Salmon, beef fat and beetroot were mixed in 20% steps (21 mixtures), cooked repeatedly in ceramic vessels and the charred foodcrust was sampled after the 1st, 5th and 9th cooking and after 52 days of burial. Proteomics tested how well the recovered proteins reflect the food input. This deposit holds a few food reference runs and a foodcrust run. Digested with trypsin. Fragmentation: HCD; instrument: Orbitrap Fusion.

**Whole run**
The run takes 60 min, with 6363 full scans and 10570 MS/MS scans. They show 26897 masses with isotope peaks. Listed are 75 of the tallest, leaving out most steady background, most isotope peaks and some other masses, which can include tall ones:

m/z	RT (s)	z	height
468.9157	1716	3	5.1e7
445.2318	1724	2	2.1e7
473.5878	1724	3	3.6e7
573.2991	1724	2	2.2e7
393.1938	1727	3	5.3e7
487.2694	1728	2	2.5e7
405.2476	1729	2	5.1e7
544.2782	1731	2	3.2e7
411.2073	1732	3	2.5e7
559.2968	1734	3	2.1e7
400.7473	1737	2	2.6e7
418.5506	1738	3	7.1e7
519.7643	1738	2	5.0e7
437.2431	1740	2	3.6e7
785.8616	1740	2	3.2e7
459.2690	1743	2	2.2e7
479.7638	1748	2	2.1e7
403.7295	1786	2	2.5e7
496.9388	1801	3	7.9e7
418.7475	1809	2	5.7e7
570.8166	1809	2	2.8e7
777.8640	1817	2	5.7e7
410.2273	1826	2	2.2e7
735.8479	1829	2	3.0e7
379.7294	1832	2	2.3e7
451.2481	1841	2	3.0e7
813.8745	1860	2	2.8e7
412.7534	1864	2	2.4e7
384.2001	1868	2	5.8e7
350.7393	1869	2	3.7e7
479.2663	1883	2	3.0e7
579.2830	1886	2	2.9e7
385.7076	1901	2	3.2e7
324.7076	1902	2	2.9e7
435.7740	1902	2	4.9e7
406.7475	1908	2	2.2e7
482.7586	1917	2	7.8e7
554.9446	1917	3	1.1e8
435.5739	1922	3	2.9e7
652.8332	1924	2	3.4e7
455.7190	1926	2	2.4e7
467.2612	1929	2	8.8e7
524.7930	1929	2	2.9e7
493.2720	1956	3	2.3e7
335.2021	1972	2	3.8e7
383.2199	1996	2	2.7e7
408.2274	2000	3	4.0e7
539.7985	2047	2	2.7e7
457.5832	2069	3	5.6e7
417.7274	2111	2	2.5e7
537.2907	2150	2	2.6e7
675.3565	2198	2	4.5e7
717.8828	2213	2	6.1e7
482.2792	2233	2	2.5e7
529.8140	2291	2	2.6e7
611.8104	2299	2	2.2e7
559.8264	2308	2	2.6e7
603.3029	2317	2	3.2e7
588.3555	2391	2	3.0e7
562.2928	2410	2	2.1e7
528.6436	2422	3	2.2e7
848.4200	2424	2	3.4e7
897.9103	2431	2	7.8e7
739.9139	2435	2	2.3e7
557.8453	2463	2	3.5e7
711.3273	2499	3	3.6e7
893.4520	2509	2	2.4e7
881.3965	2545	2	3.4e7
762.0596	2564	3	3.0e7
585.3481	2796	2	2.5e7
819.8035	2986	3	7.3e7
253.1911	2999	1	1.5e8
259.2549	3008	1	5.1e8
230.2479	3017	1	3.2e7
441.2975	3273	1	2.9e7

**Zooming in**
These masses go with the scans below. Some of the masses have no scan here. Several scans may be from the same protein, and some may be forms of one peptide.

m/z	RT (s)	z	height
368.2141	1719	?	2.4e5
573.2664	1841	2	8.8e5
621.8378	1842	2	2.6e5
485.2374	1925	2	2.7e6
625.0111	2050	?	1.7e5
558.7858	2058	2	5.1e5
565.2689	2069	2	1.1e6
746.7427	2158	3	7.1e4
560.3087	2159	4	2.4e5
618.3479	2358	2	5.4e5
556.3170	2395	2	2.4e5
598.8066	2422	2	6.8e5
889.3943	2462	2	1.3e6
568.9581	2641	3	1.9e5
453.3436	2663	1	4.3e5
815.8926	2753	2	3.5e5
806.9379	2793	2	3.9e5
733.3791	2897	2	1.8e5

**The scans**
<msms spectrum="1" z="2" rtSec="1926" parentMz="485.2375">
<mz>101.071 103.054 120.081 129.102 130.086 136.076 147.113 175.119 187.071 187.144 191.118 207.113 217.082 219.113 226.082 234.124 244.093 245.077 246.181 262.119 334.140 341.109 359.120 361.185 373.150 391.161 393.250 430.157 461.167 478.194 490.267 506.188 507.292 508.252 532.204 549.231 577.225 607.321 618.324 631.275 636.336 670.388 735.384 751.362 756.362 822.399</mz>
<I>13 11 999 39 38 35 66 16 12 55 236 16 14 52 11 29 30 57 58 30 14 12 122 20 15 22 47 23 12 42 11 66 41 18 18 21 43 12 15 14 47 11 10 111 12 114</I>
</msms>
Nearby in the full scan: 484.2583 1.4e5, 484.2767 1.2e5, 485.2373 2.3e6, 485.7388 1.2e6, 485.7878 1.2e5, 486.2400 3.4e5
Peak labels: no ion series assigned
Proposed peptide: no peptide assigned

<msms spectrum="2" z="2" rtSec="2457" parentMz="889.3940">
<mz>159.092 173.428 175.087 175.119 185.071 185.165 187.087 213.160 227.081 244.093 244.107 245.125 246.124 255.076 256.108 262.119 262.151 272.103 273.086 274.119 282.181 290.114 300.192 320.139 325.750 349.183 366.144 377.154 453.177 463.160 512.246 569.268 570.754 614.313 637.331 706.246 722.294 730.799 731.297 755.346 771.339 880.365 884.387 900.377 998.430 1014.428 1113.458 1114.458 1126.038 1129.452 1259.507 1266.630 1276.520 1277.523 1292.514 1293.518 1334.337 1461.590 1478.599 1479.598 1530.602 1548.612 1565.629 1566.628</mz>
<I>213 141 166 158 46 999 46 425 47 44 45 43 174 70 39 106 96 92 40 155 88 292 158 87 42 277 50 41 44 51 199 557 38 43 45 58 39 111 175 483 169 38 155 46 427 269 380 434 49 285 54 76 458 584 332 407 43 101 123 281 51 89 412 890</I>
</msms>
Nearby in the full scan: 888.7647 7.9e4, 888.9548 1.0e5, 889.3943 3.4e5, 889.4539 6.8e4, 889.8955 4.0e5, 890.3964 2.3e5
Peak labels: no ion series assigned
Proposed peptide: unknown

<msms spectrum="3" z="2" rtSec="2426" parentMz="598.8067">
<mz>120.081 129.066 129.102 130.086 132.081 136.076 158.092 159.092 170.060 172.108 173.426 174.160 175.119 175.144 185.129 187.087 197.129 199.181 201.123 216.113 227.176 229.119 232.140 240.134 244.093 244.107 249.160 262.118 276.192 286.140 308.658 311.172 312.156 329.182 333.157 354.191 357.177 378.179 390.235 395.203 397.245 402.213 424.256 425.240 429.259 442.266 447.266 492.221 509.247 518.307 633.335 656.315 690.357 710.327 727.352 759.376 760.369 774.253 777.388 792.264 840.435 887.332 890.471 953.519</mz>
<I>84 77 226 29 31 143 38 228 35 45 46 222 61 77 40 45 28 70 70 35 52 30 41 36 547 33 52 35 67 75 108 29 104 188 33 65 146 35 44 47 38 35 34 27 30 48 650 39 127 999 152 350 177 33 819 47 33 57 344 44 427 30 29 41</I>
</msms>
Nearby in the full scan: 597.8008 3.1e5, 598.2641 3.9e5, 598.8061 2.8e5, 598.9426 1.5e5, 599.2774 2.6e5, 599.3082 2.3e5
Peak labels:
175.12	y1 +R
232.14	y2 +G
395.20	y3 +Y
509.25	y4 +N
656.32	y5 +F
727.35	y6 +A
840.44	y7 +L
953.52	y8 +L
129.07	b2 +AG
244.09	b3 +D
357.18	b4 +L
158.09	y1-NH3
378.18	y3-NH3
492.22	y4-NH3
710.33	y6-NH3
329.18	a4
286.14	internal GDL
333.16	internal AFN
120.08	imm. F
136.08	imm. Y
Proposed peptide: AGDLLAFNYGR - confident
Source protein: Basic blue protein (BVRB_1g023200, A0A0J8BHK5)

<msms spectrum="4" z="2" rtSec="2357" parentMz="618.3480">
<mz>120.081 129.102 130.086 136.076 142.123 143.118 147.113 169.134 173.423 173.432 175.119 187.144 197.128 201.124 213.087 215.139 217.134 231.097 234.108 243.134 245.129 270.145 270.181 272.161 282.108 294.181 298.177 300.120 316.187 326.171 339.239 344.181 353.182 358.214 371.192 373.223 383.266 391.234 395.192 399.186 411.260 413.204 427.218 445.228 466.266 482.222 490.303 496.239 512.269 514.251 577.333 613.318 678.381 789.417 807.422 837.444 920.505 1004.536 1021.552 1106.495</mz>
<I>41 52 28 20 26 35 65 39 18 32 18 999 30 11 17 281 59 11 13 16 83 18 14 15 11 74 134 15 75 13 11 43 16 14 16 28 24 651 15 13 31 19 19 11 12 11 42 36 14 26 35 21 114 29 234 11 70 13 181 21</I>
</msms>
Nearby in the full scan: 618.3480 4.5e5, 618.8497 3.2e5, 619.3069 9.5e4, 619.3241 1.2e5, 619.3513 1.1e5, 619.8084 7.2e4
Peak labels:
147.11	y1 +K
294.18	y2 +F
391.23	y3 +P
490.30	y4 +V
577.33	y5 +S
678.38	y6 +T
807.42	y7 +E
920.51	y8 +I
1021.55	y9 +T
215.14	b2 +TL
316.19	b3 +T
129.10	y1-H2O
130.09	y1-NH3
373.22	y3-H2O
789.42	y7-H2O
1004.54	y9-NH3
197.13	b2-H2O
298.18	b3-H2O
411.26	b4-H2O
187.14	a2
213.09	internal ET-H2O
217.13	internal PF-CO
231.10	internal ET
243.13	internal IE
245.13	internal PF
326.17	internal TIE-H2O
344.18	internal TIE
445.23	internal TIET
120.08	imm. F
Proposed peptide: TLTIETSVPFK - confident
Source protein: Pyruvate dehydrogenase E1 component subunit alpha (PDH E1a-1, Q852S0)

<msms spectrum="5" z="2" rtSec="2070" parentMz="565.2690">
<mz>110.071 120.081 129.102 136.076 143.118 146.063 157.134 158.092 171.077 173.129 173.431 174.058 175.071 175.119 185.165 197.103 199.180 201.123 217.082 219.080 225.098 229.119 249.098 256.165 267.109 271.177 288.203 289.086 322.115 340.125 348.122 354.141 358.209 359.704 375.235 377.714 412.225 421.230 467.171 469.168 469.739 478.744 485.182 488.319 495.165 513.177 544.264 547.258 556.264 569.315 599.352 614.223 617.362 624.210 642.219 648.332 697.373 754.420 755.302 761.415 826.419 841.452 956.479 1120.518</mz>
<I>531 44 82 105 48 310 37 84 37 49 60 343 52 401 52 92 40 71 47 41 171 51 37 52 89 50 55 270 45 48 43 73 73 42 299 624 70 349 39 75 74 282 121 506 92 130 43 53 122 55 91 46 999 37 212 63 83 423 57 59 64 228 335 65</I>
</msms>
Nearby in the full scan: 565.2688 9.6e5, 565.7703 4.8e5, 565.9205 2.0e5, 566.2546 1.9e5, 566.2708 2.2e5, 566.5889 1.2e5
Peak labels:
175.12	y1 +R
288.20	y2 +L
375.24	y3 +S
488.32	y4 +I
617.36	y5 +E
754.42	y6 +H
377.71	y6^2+
841.45	y7 +S
421.23	y7^2+
956.48	y8 +D
478.74	y8^2+
174.06	b1 +(ac)-M
289.09	b2 +D
513.18	b4 +SH
642.22	b5 +E
755.30	b6 +I
158.09	y1-NH3
271.18	y2-NH3
358.21	y3-NH3
599.35	y5-H2O
412.23	y7-H2O^2+
469.74	y8-H2O^2+
495.17	b4-H2O
624.21	b5-H2O
146.06	a1
348.12	a3
485.18	a4
614.22	a5
556.26	precursor-H2O^2+
173.13	internal IS-CO
197.10	internal SH-CO
201.12	internal IS
225.10	internal SH
249.10	internal HE-H2O
267.11	internal HE
322.12	internal DSH-H2O
340.13	internal DSH
354.14	internal SHE
469.17	internal DSHE
110.07	imm. H
Proposed peptide: (ac)-MDSHEISLR - confident
Source protein: glycine--tRNA ligase (BVRB_006030, A0A0J8B6U7)

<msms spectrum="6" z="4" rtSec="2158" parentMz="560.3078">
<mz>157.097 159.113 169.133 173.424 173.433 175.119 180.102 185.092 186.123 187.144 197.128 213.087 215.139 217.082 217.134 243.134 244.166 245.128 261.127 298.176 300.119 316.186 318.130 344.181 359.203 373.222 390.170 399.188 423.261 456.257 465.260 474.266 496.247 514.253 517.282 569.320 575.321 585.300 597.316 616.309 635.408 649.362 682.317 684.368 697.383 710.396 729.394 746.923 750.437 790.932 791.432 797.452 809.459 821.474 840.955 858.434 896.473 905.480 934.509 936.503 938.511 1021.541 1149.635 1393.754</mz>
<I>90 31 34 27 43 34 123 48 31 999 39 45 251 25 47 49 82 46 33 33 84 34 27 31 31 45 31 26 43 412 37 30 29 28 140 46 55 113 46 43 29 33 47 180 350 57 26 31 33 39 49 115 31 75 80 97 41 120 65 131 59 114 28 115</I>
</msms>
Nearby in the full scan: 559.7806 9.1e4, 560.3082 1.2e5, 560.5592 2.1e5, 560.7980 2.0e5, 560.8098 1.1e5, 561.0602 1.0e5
Compared with scan 4, this peptide measures about 1002.52 Da heavier. The peaks in common include that scan's b2 and b3. Shifted by that mass: scan 4's y1 to 1149.64 (y10 here), y3 to 1393.75 (y12 here).
Peak labels:
175.12	y1 +R
359.20	y3 +PS
456.26	y4 +P
585.30	y5 +E
684.37	y6 +V
797.45	y7 +I
934.51	y8 +H
1021.54	y9 +S
1149.64	y10 +K
575.32	y10^2+
1393.75	y12 +PF
697.38	y12^2+
465.26	y12^3+
746.92	y13^2+ +V
840.96	y15^2+ +TS
905.48	y16^2+ +E
215.14	b2 +TL
316.19	b3 +T
896.47	y16-H2O^2+
197.13	b2-H2O
298.18	b3-H2O
187.14	a2
157.10	internal PS-CO
185.09	internal PS
217.13	internal PF-CO
243.13	internal IE
245.13	internal PF
300.12	internal ETS-H2O
318.13	internal ETS
344.18	internal TIE
373.22	internal PFK
597.32	internal PFKSH
710.40	internal PFKSHI
Proposed peptide: TLTIETSVPFKSHIVEPPSR - confident
Source protein: Pyruvate dehydrogenase E1 component subunit alpha (PDH E1a-1, Q852S0)

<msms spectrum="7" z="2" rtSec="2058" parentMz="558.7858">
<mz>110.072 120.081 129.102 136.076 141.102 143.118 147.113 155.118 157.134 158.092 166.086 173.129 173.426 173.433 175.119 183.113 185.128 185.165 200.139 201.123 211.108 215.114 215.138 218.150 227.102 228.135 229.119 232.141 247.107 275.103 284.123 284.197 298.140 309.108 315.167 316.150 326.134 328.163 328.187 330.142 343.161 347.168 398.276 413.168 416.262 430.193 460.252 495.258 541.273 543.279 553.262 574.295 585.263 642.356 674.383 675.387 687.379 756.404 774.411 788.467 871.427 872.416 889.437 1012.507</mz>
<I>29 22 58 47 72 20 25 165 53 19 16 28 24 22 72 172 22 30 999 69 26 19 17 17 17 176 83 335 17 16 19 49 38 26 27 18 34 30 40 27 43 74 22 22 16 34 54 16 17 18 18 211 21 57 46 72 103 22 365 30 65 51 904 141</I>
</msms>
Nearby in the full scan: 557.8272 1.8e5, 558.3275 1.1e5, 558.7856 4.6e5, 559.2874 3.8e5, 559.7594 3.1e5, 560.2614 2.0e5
Peak labels:
175.12	y1 +R
232.14	y2 +G
347.17	y3 +D
460.25	y4 +L
574.30	y5 +N
687.38	y6 +L
774.41	y7 +S
889.44	y8 +D
228.14	b2 +NI
343.16	b3 +D
430.19	b4 +S
543.28	b5 +L
158.09	y1-NH3
215.11	y2-NH3
330.14	y3-NH3
756.40	y7-H2O
871.43	y8-H2O
872.42	y8-NH3
211.11	b2-NH3
326.13	b3-NH3
413.17	b4-NH3
200.14	a2
315.17	a3
173.13	internal SL-CO
183.11	internal SL-H2O
201.12	internal SL
229.12	internal ID
298.14	internal IDS-H2O
316.15	internal IDS
Proposed peptide: NIDSLNLDGR - confident
Source protein: Enoyl reductase (ER) domain-containing protein (BVRB_8g199680, A0A0J8E105)

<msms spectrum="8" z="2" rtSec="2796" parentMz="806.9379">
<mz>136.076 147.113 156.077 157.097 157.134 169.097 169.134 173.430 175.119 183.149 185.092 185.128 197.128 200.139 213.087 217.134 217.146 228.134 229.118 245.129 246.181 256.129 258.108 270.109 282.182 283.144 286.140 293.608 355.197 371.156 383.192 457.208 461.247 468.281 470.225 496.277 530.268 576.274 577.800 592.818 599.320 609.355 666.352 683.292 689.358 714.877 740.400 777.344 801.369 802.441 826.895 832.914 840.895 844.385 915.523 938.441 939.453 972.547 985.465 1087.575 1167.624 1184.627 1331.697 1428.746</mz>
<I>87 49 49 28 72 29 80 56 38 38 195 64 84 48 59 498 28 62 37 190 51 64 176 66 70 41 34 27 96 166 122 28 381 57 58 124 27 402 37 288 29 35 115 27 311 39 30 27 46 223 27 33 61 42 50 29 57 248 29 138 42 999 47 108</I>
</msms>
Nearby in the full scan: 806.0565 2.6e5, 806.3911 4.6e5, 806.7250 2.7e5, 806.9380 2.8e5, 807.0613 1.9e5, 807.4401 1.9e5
Peak labels: no ion series assigned
Proposed peptide: not identified

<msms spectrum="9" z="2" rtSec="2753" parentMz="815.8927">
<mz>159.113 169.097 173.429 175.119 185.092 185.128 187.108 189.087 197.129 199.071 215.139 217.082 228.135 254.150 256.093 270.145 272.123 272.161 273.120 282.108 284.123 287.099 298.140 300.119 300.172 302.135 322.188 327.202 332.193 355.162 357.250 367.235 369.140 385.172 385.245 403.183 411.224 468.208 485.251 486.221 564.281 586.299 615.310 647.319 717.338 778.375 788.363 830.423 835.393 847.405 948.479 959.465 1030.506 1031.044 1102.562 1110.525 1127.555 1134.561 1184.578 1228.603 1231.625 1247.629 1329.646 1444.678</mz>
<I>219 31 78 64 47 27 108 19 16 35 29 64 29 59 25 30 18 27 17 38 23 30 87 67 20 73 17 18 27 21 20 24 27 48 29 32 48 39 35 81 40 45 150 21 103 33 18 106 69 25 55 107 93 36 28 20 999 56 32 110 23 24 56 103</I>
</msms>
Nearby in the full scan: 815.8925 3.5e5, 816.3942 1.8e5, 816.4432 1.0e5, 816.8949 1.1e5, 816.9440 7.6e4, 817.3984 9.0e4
Peak labels:
175.12	y1 +R
322.19	y2 +F
485.25	y3 +Y
586.30	y4 +T
717.34	y5 +M
830.42	y6 +L
959.47	y7 +E
1030.51	y8 +A
1127.56	y9 +P
564.28	y9^2+
1228.60	y10 +T
1329.65	y11 +T
1444.68	y12 +D
187.11	b2 +SV
302.14	b3 +D
403.18	b4 +T
1110.53	y9-NH3
169.10	b2-H2O
284.12	b3-H2O
385.17	b4-H2O
486.22	b5-H2O
159.11	a2
189.09	internal DT-CO
199.07	internal DT-H2O
217.08	internal DT
270.15	internal TPA
298.14	internal PAE
411.22	internal PAEL
Proposed peptide: SVDTTPAELMTYFR - confident
Source protein: Pyruvate dehydrogenase E1 component subunit alpha (PDH E1a-1, Q852S0)

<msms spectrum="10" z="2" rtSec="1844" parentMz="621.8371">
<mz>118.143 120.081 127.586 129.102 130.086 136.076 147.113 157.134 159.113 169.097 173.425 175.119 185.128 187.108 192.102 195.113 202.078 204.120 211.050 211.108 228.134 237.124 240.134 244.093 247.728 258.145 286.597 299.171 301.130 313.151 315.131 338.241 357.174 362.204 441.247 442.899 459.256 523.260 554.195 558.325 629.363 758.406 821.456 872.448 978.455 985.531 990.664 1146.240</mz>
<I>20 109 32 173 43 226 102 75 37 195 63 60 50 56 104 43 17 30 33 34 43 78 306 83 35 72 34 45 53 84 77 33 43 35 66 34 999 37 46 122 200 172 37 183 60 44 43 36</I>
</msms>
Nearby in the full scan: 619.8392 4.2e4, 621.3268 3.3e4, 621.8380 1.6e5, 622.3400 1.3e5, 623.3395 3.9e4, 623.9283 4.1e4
Peak labels:
147.11	y1 +K
362.20	y4 +GSA
459.26	y5 +P
558.33	y6 +V
629.36	y7 +A
758.41	y8 +E
872.45	y9 +N
985.53	y10 +L
187.11	b2 +VS
258.15	b3 +A
129.10	y1-H2O
130.09	y1-NH3
441.25	y5-H2O
169.10	b2-H2O
240.13	b3-H2O
159.11	a2
157.13	internal AL-CO
185.13	internal AL
228.13	internal LN
244.09	internal NE
299.17	internal ALN
313.15	internal PGSA
315.13	internal NEA
Proposed peptide: VSALNEAVPGSAK - confident
Source protein: PITH domain-containing protein (BVRB_2g033260, A0A0J8CW87)

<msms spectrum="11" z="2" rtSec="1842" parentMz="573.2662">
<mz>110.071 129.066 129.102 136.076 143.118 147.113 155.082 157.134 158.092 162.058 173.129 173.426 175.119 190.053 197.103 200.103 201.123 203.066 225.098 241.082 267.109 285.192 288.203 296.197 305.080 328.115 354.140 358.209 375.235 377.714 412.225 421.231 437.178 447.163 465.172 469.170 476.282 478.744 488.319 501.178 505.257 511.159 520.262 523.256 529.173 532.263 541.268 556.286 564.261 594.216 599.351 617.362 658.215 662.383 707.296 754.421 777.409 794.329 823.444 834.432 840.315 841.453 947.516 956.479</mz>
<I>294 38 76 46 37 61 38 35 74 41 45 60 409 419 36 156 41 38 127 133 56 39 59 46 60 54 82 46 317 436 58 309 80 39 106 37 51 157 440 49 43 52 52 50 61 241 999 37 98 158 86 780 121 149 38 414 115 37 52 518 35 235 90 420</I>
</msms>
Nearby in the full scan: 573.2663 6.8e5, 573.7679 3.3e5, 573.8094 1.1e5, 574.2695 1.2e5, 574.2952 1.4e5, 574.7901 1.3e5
Relative to scan 5, this peptide measures about 15.99 Da heavier. Shared peaks include scan 5's y4, y5, y6, y6^2+, y7, y7^2+, y8 and y8^2+. Moved by the same mass: that scan's b1 to 190.05, b2 to 305.08, b4 to 529.17, b5 to 658.22.
Peak labels:
175.12	y1 +R
288.20	y2 +L
375.24	y3 +S
488.32	y4 +I
617.36	y5 +E
754.42	y6 +H
377.71	y6^2+
841.45	y7 +S
421.23	y7^2+
956.48	y8 +D
478.74	y8^2+
190.05	b1 +(ac)-M(ox)
305.08	b2 +D
529.17	b4 +SH
658.22	b5 +E
158.09	y1-NH3
358.21	y3-NH3
599.35	y5-H2O
823.44	y7-H2O
412.23	y7-H2O^2+
241.08	b2-CH4SO
328.12	b3-CH4SO
465.17	b4-CH4SO
511.16	b4-H2O
594.22	b5-CH4SO
707.30	b6-CH4SO
794.33	b7-CH4SO
840.32	b7-H2O
162.06	a1
501.18	a4
541.27	precursor-CH4SO^2+
564.26	precursor-H2O^2+
173.13	internal IS-CO
197.10	internal SH-CO
201.12	internal IS
203.07	internal DS
225.10	internal SH
267.11	internal HE
354.14	internal SHE
469.17	internal DSHE
110.07	imm. H
Proposed peptide: (ac)-M(ox)DSHEISLR - confident
Source protein: glycine--tRNA ligase (BVRB_006030, A0A0J8B6U7)

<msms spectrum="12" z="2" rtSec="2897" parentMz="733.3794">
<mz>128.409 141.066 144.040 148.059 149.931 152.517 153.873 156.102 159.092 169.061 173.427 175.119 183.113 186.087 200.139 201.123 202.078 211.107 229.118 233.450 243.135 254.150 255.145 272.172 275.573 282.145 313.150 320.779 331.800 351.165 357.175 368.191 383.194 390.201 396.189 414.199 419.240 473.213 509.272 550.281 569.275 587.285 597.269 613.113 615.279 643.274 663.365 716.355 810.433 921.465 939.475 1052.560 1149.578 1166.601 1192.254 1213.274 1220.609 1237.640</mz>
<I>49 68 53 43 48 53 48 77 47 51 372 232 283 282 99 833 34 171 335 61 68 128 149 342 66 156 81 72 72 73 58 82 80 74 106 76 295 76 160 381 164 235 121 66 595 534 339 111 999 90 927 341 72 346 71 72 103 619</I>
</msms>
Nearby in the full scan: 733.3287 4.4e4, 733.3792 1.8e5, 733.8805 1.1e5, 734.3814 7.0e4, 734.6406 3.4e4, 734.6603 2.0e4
Peak labels:
175.12	y1 +R
272.17	y2 +P
419.24	y3 +F
550.28	y4 +M
663.37	y5 +L
810.43	y6 +F
939.48	y7 +E
1052.56	y8 +L
1166.60	y9 +N
1237.64	y10 +A
229.12	b2 +EV
414.20	b4 +AN
255.15	y2-NH3
921.47	y7-H2O
1149.58	y9-NH3
1220.61	y10-NH3
211.11	b2-H2O
282.15	b3-H2O
396.19	b4-H2O
509.27	b5-H2O
201.12	a2
186.09	internal AN
243.14	internal LE
357.18	internal NLE
390.20	internal LEF
Proposed peptide: EVANLEFLMFPR - confident
Source protein: glycine--tRNA ligase (BVRB_006030, A0A0J8B6U7)

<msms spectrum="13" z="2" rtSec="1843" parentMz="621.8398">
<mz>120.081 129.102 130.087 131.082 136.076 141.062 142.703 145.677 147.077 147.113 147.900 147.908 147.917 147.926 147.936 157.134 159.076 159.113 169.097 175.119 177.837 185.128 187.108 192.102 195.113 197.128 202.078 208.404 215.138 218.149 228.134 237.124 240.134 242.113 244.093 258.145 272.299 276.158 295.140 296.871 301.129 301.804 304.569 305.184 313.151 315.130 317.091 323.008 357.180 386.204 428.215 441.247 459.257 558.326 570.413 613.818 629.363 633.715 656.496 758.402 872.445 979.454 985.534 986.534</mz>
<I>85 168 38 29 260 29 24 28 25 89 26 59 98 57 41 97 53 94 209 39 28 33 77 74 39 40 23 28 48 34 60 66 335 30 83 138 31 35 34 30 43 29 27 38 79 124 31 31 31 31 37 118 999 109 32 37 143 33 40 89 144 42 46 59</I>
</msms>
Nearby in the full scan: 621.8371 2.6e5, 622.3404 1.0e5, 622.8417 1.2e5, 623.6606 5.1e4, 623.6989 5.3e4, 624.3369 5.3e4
Same precursor as scan 10 and at about the same time. The peaks in common include scan 10's b3, y1, y5, y6, y7, y8, y9 and y10.
Peak labels:
147.11	y1 +K
218.15	y2 +A
305.18	y3 +S
459.26	y5 +PG
558.33	y6 +V
629.36	y7 +A
758.40	y8 +E
872.45	y9 +N
985.53	y10 +L
187.11	b2 +VS
258.15	b3 +A
129.10	y1-H2O
130.09	y1-NH3
441.25	y5-H2O
428.22	y9-NH3^2+
169.10	b2-H2O
240.13	b3-H2O
159.11	a2
131.08	internal SA-CO
157.13	internal AL-CO
159.08	internal SA
185.13	internal AL
197.13	internal VP
228.13	internal LN
242.11	internal PGS
244.09	internal NE
313.15	internal PGSA
315.13	internal NEA
357.18	internal LNE
386.20	internal SALN
Proposed peptide: VSALNEAVPGSAK - confident
Source protein: PITH domain-containing protein (BVRB_2g033260, A0A0J8CW87)

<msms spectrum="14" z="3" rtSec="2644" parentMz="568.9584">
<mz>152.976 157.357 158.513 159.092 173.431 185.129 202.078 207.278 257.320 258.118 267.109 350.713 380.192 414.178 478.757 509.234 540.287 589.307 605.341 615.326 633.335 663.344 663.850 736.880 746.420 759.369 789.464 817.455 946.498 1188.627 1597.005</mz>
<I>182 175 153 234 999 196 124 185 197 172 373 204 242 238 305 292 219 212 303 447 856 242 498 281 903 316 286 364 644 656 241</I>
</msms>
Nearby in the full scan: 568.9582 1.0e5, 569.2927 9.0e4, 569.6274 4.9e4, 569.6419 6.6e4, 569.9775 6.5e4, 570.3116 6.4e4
Peak labels:
759.37	y6
633.34	b5
746.42	b6 +L
817.46	b7 +A
946.50	b8 +E
1188.63	b10 +IE
663.34	b11^2+ +H
736.88	b12^2+ +F
615.33	b5-H2O
605.34	a5
789.46	a7
185.13	internal LA
267.11	internal EH
380.19	internal IEH
414.18	internal EHF
509.23	internal EIEH
Proposed peptide: VREFTLAEIEHFVD - confident
Source protein: glycine--tRNA ligase (BVRB_006030, A0A0J8B6U7)

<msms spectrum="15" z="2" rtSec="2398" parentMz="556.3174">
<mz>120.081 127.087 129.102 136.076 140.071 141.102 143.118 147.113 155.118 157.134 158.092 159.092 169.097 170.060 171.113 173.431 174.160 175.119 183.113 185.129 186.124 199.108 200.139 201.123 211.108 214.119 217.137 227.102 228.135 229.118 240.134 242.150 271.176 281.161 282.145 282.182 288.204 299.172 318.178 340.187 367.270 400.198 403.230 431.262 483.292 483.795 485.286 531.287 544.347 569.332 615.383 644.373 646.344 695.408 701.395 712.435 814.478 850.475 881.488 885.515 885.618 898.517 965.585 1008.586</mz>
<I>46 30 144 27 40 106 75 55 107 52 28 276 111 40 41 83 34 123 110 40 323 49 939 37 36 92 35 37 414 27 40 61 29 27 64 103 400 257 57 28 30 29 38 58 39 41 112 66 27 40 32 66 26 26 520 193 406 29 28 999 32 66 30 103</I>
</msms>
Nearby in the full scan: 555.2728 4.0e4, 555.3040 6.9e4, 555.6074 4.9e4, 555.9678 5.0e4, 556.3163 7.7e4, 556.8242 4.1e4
Peak labels:
147.11	y1 +K
318.18	y3 +GN
431.26	y4 +I
544.35	y5 +I
615.38	y6 +A
712.44	y7 +P
898.52	y8 +W
214.12	b2 +NV
400.20	b3 +W
129.10	y1-H2O
695.41	y7-NH3
881.49	y8-NH3
186.12	a2
159.09	imm. W
Proposed peptide: NVWPAIIGNK - confident
Source protein: Enoyl reductase (ER) domain-containing protein (BVRB_8g199680, A0A0J8E105)

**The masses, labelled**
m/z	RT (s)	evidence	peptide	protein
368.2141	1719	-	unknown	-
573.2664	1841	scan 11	(ac)-M(ox)DSHEISLR	glycine--tRNA ligase (A0A0J8B6U7)
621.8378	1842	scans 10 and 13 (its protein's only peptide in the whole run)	VSALNEAVPGSAK	PITH domain-containing protein (A0A0J8CW87) (rests on one peptide)
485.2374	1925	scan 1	unknown	-
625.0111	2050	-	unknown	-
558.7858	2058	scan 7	NIDSLNLDGR	Enoyl reductase (ER) domain-containing protein (A0A0J8E105)
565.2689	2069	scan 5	(ac)-MDSHEISLR	glycine--tRNA ligase (A0A0J8B6U7)
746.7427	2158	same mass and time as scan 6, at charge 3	TLTIETSVPFKSHIVEPPSR	PDH E1a-1
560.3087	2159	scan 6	TLTIETSVPFKSHIVEPPSR	PDH E1a-1
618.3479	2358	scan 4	TLTIETSVPFK	PDH E1a-1
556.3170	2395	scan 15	NVWPAIIGNK	Enoyl reductase (ER) domain-containing protein (A0A0J8E105)
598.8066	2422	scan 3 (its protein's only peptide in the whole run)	AGDLLAFNYGR	Basic blue protein (A0A0J8BHK5) (rests on one peptide)
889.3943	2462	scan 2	unknown	-
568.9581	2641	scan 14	VREFTLAEIEHFVD	glycine--tRNA ligase (A0A0J8B6U7)
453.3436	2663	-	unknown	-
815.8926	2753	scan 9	SVDTTPAELMTYFR	PDH E1a-1
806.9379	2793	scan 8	unknown	-
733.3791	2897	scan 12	EVANLEFLMFPR	glycine--tRNA ligase (A0A0J8B6U7)

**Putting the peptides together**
- Scans 4, 6 and 9: 3 peptides of Pyruvate dehydrogenase E1 component subunit alpha (PDH E1a-1, Q852S0). These scans cover residues 37-70 of its 395 residues.
- Scans 5, 11, 12 and 14: 3 peptides of glycine--tRNA ligase (BVRB_006030, A0A0J8B6U7). These scans cover residues 1-9, 300-313 and 324-335 of its 689 residues.
- Scans 7 and 15: 2 peptides of Enoyl reductase (ER) domain-containing protein (BVRB_8g199680, A0A0J8E105). These scans cover residues 224-233 and 282-291 of its 325 residues.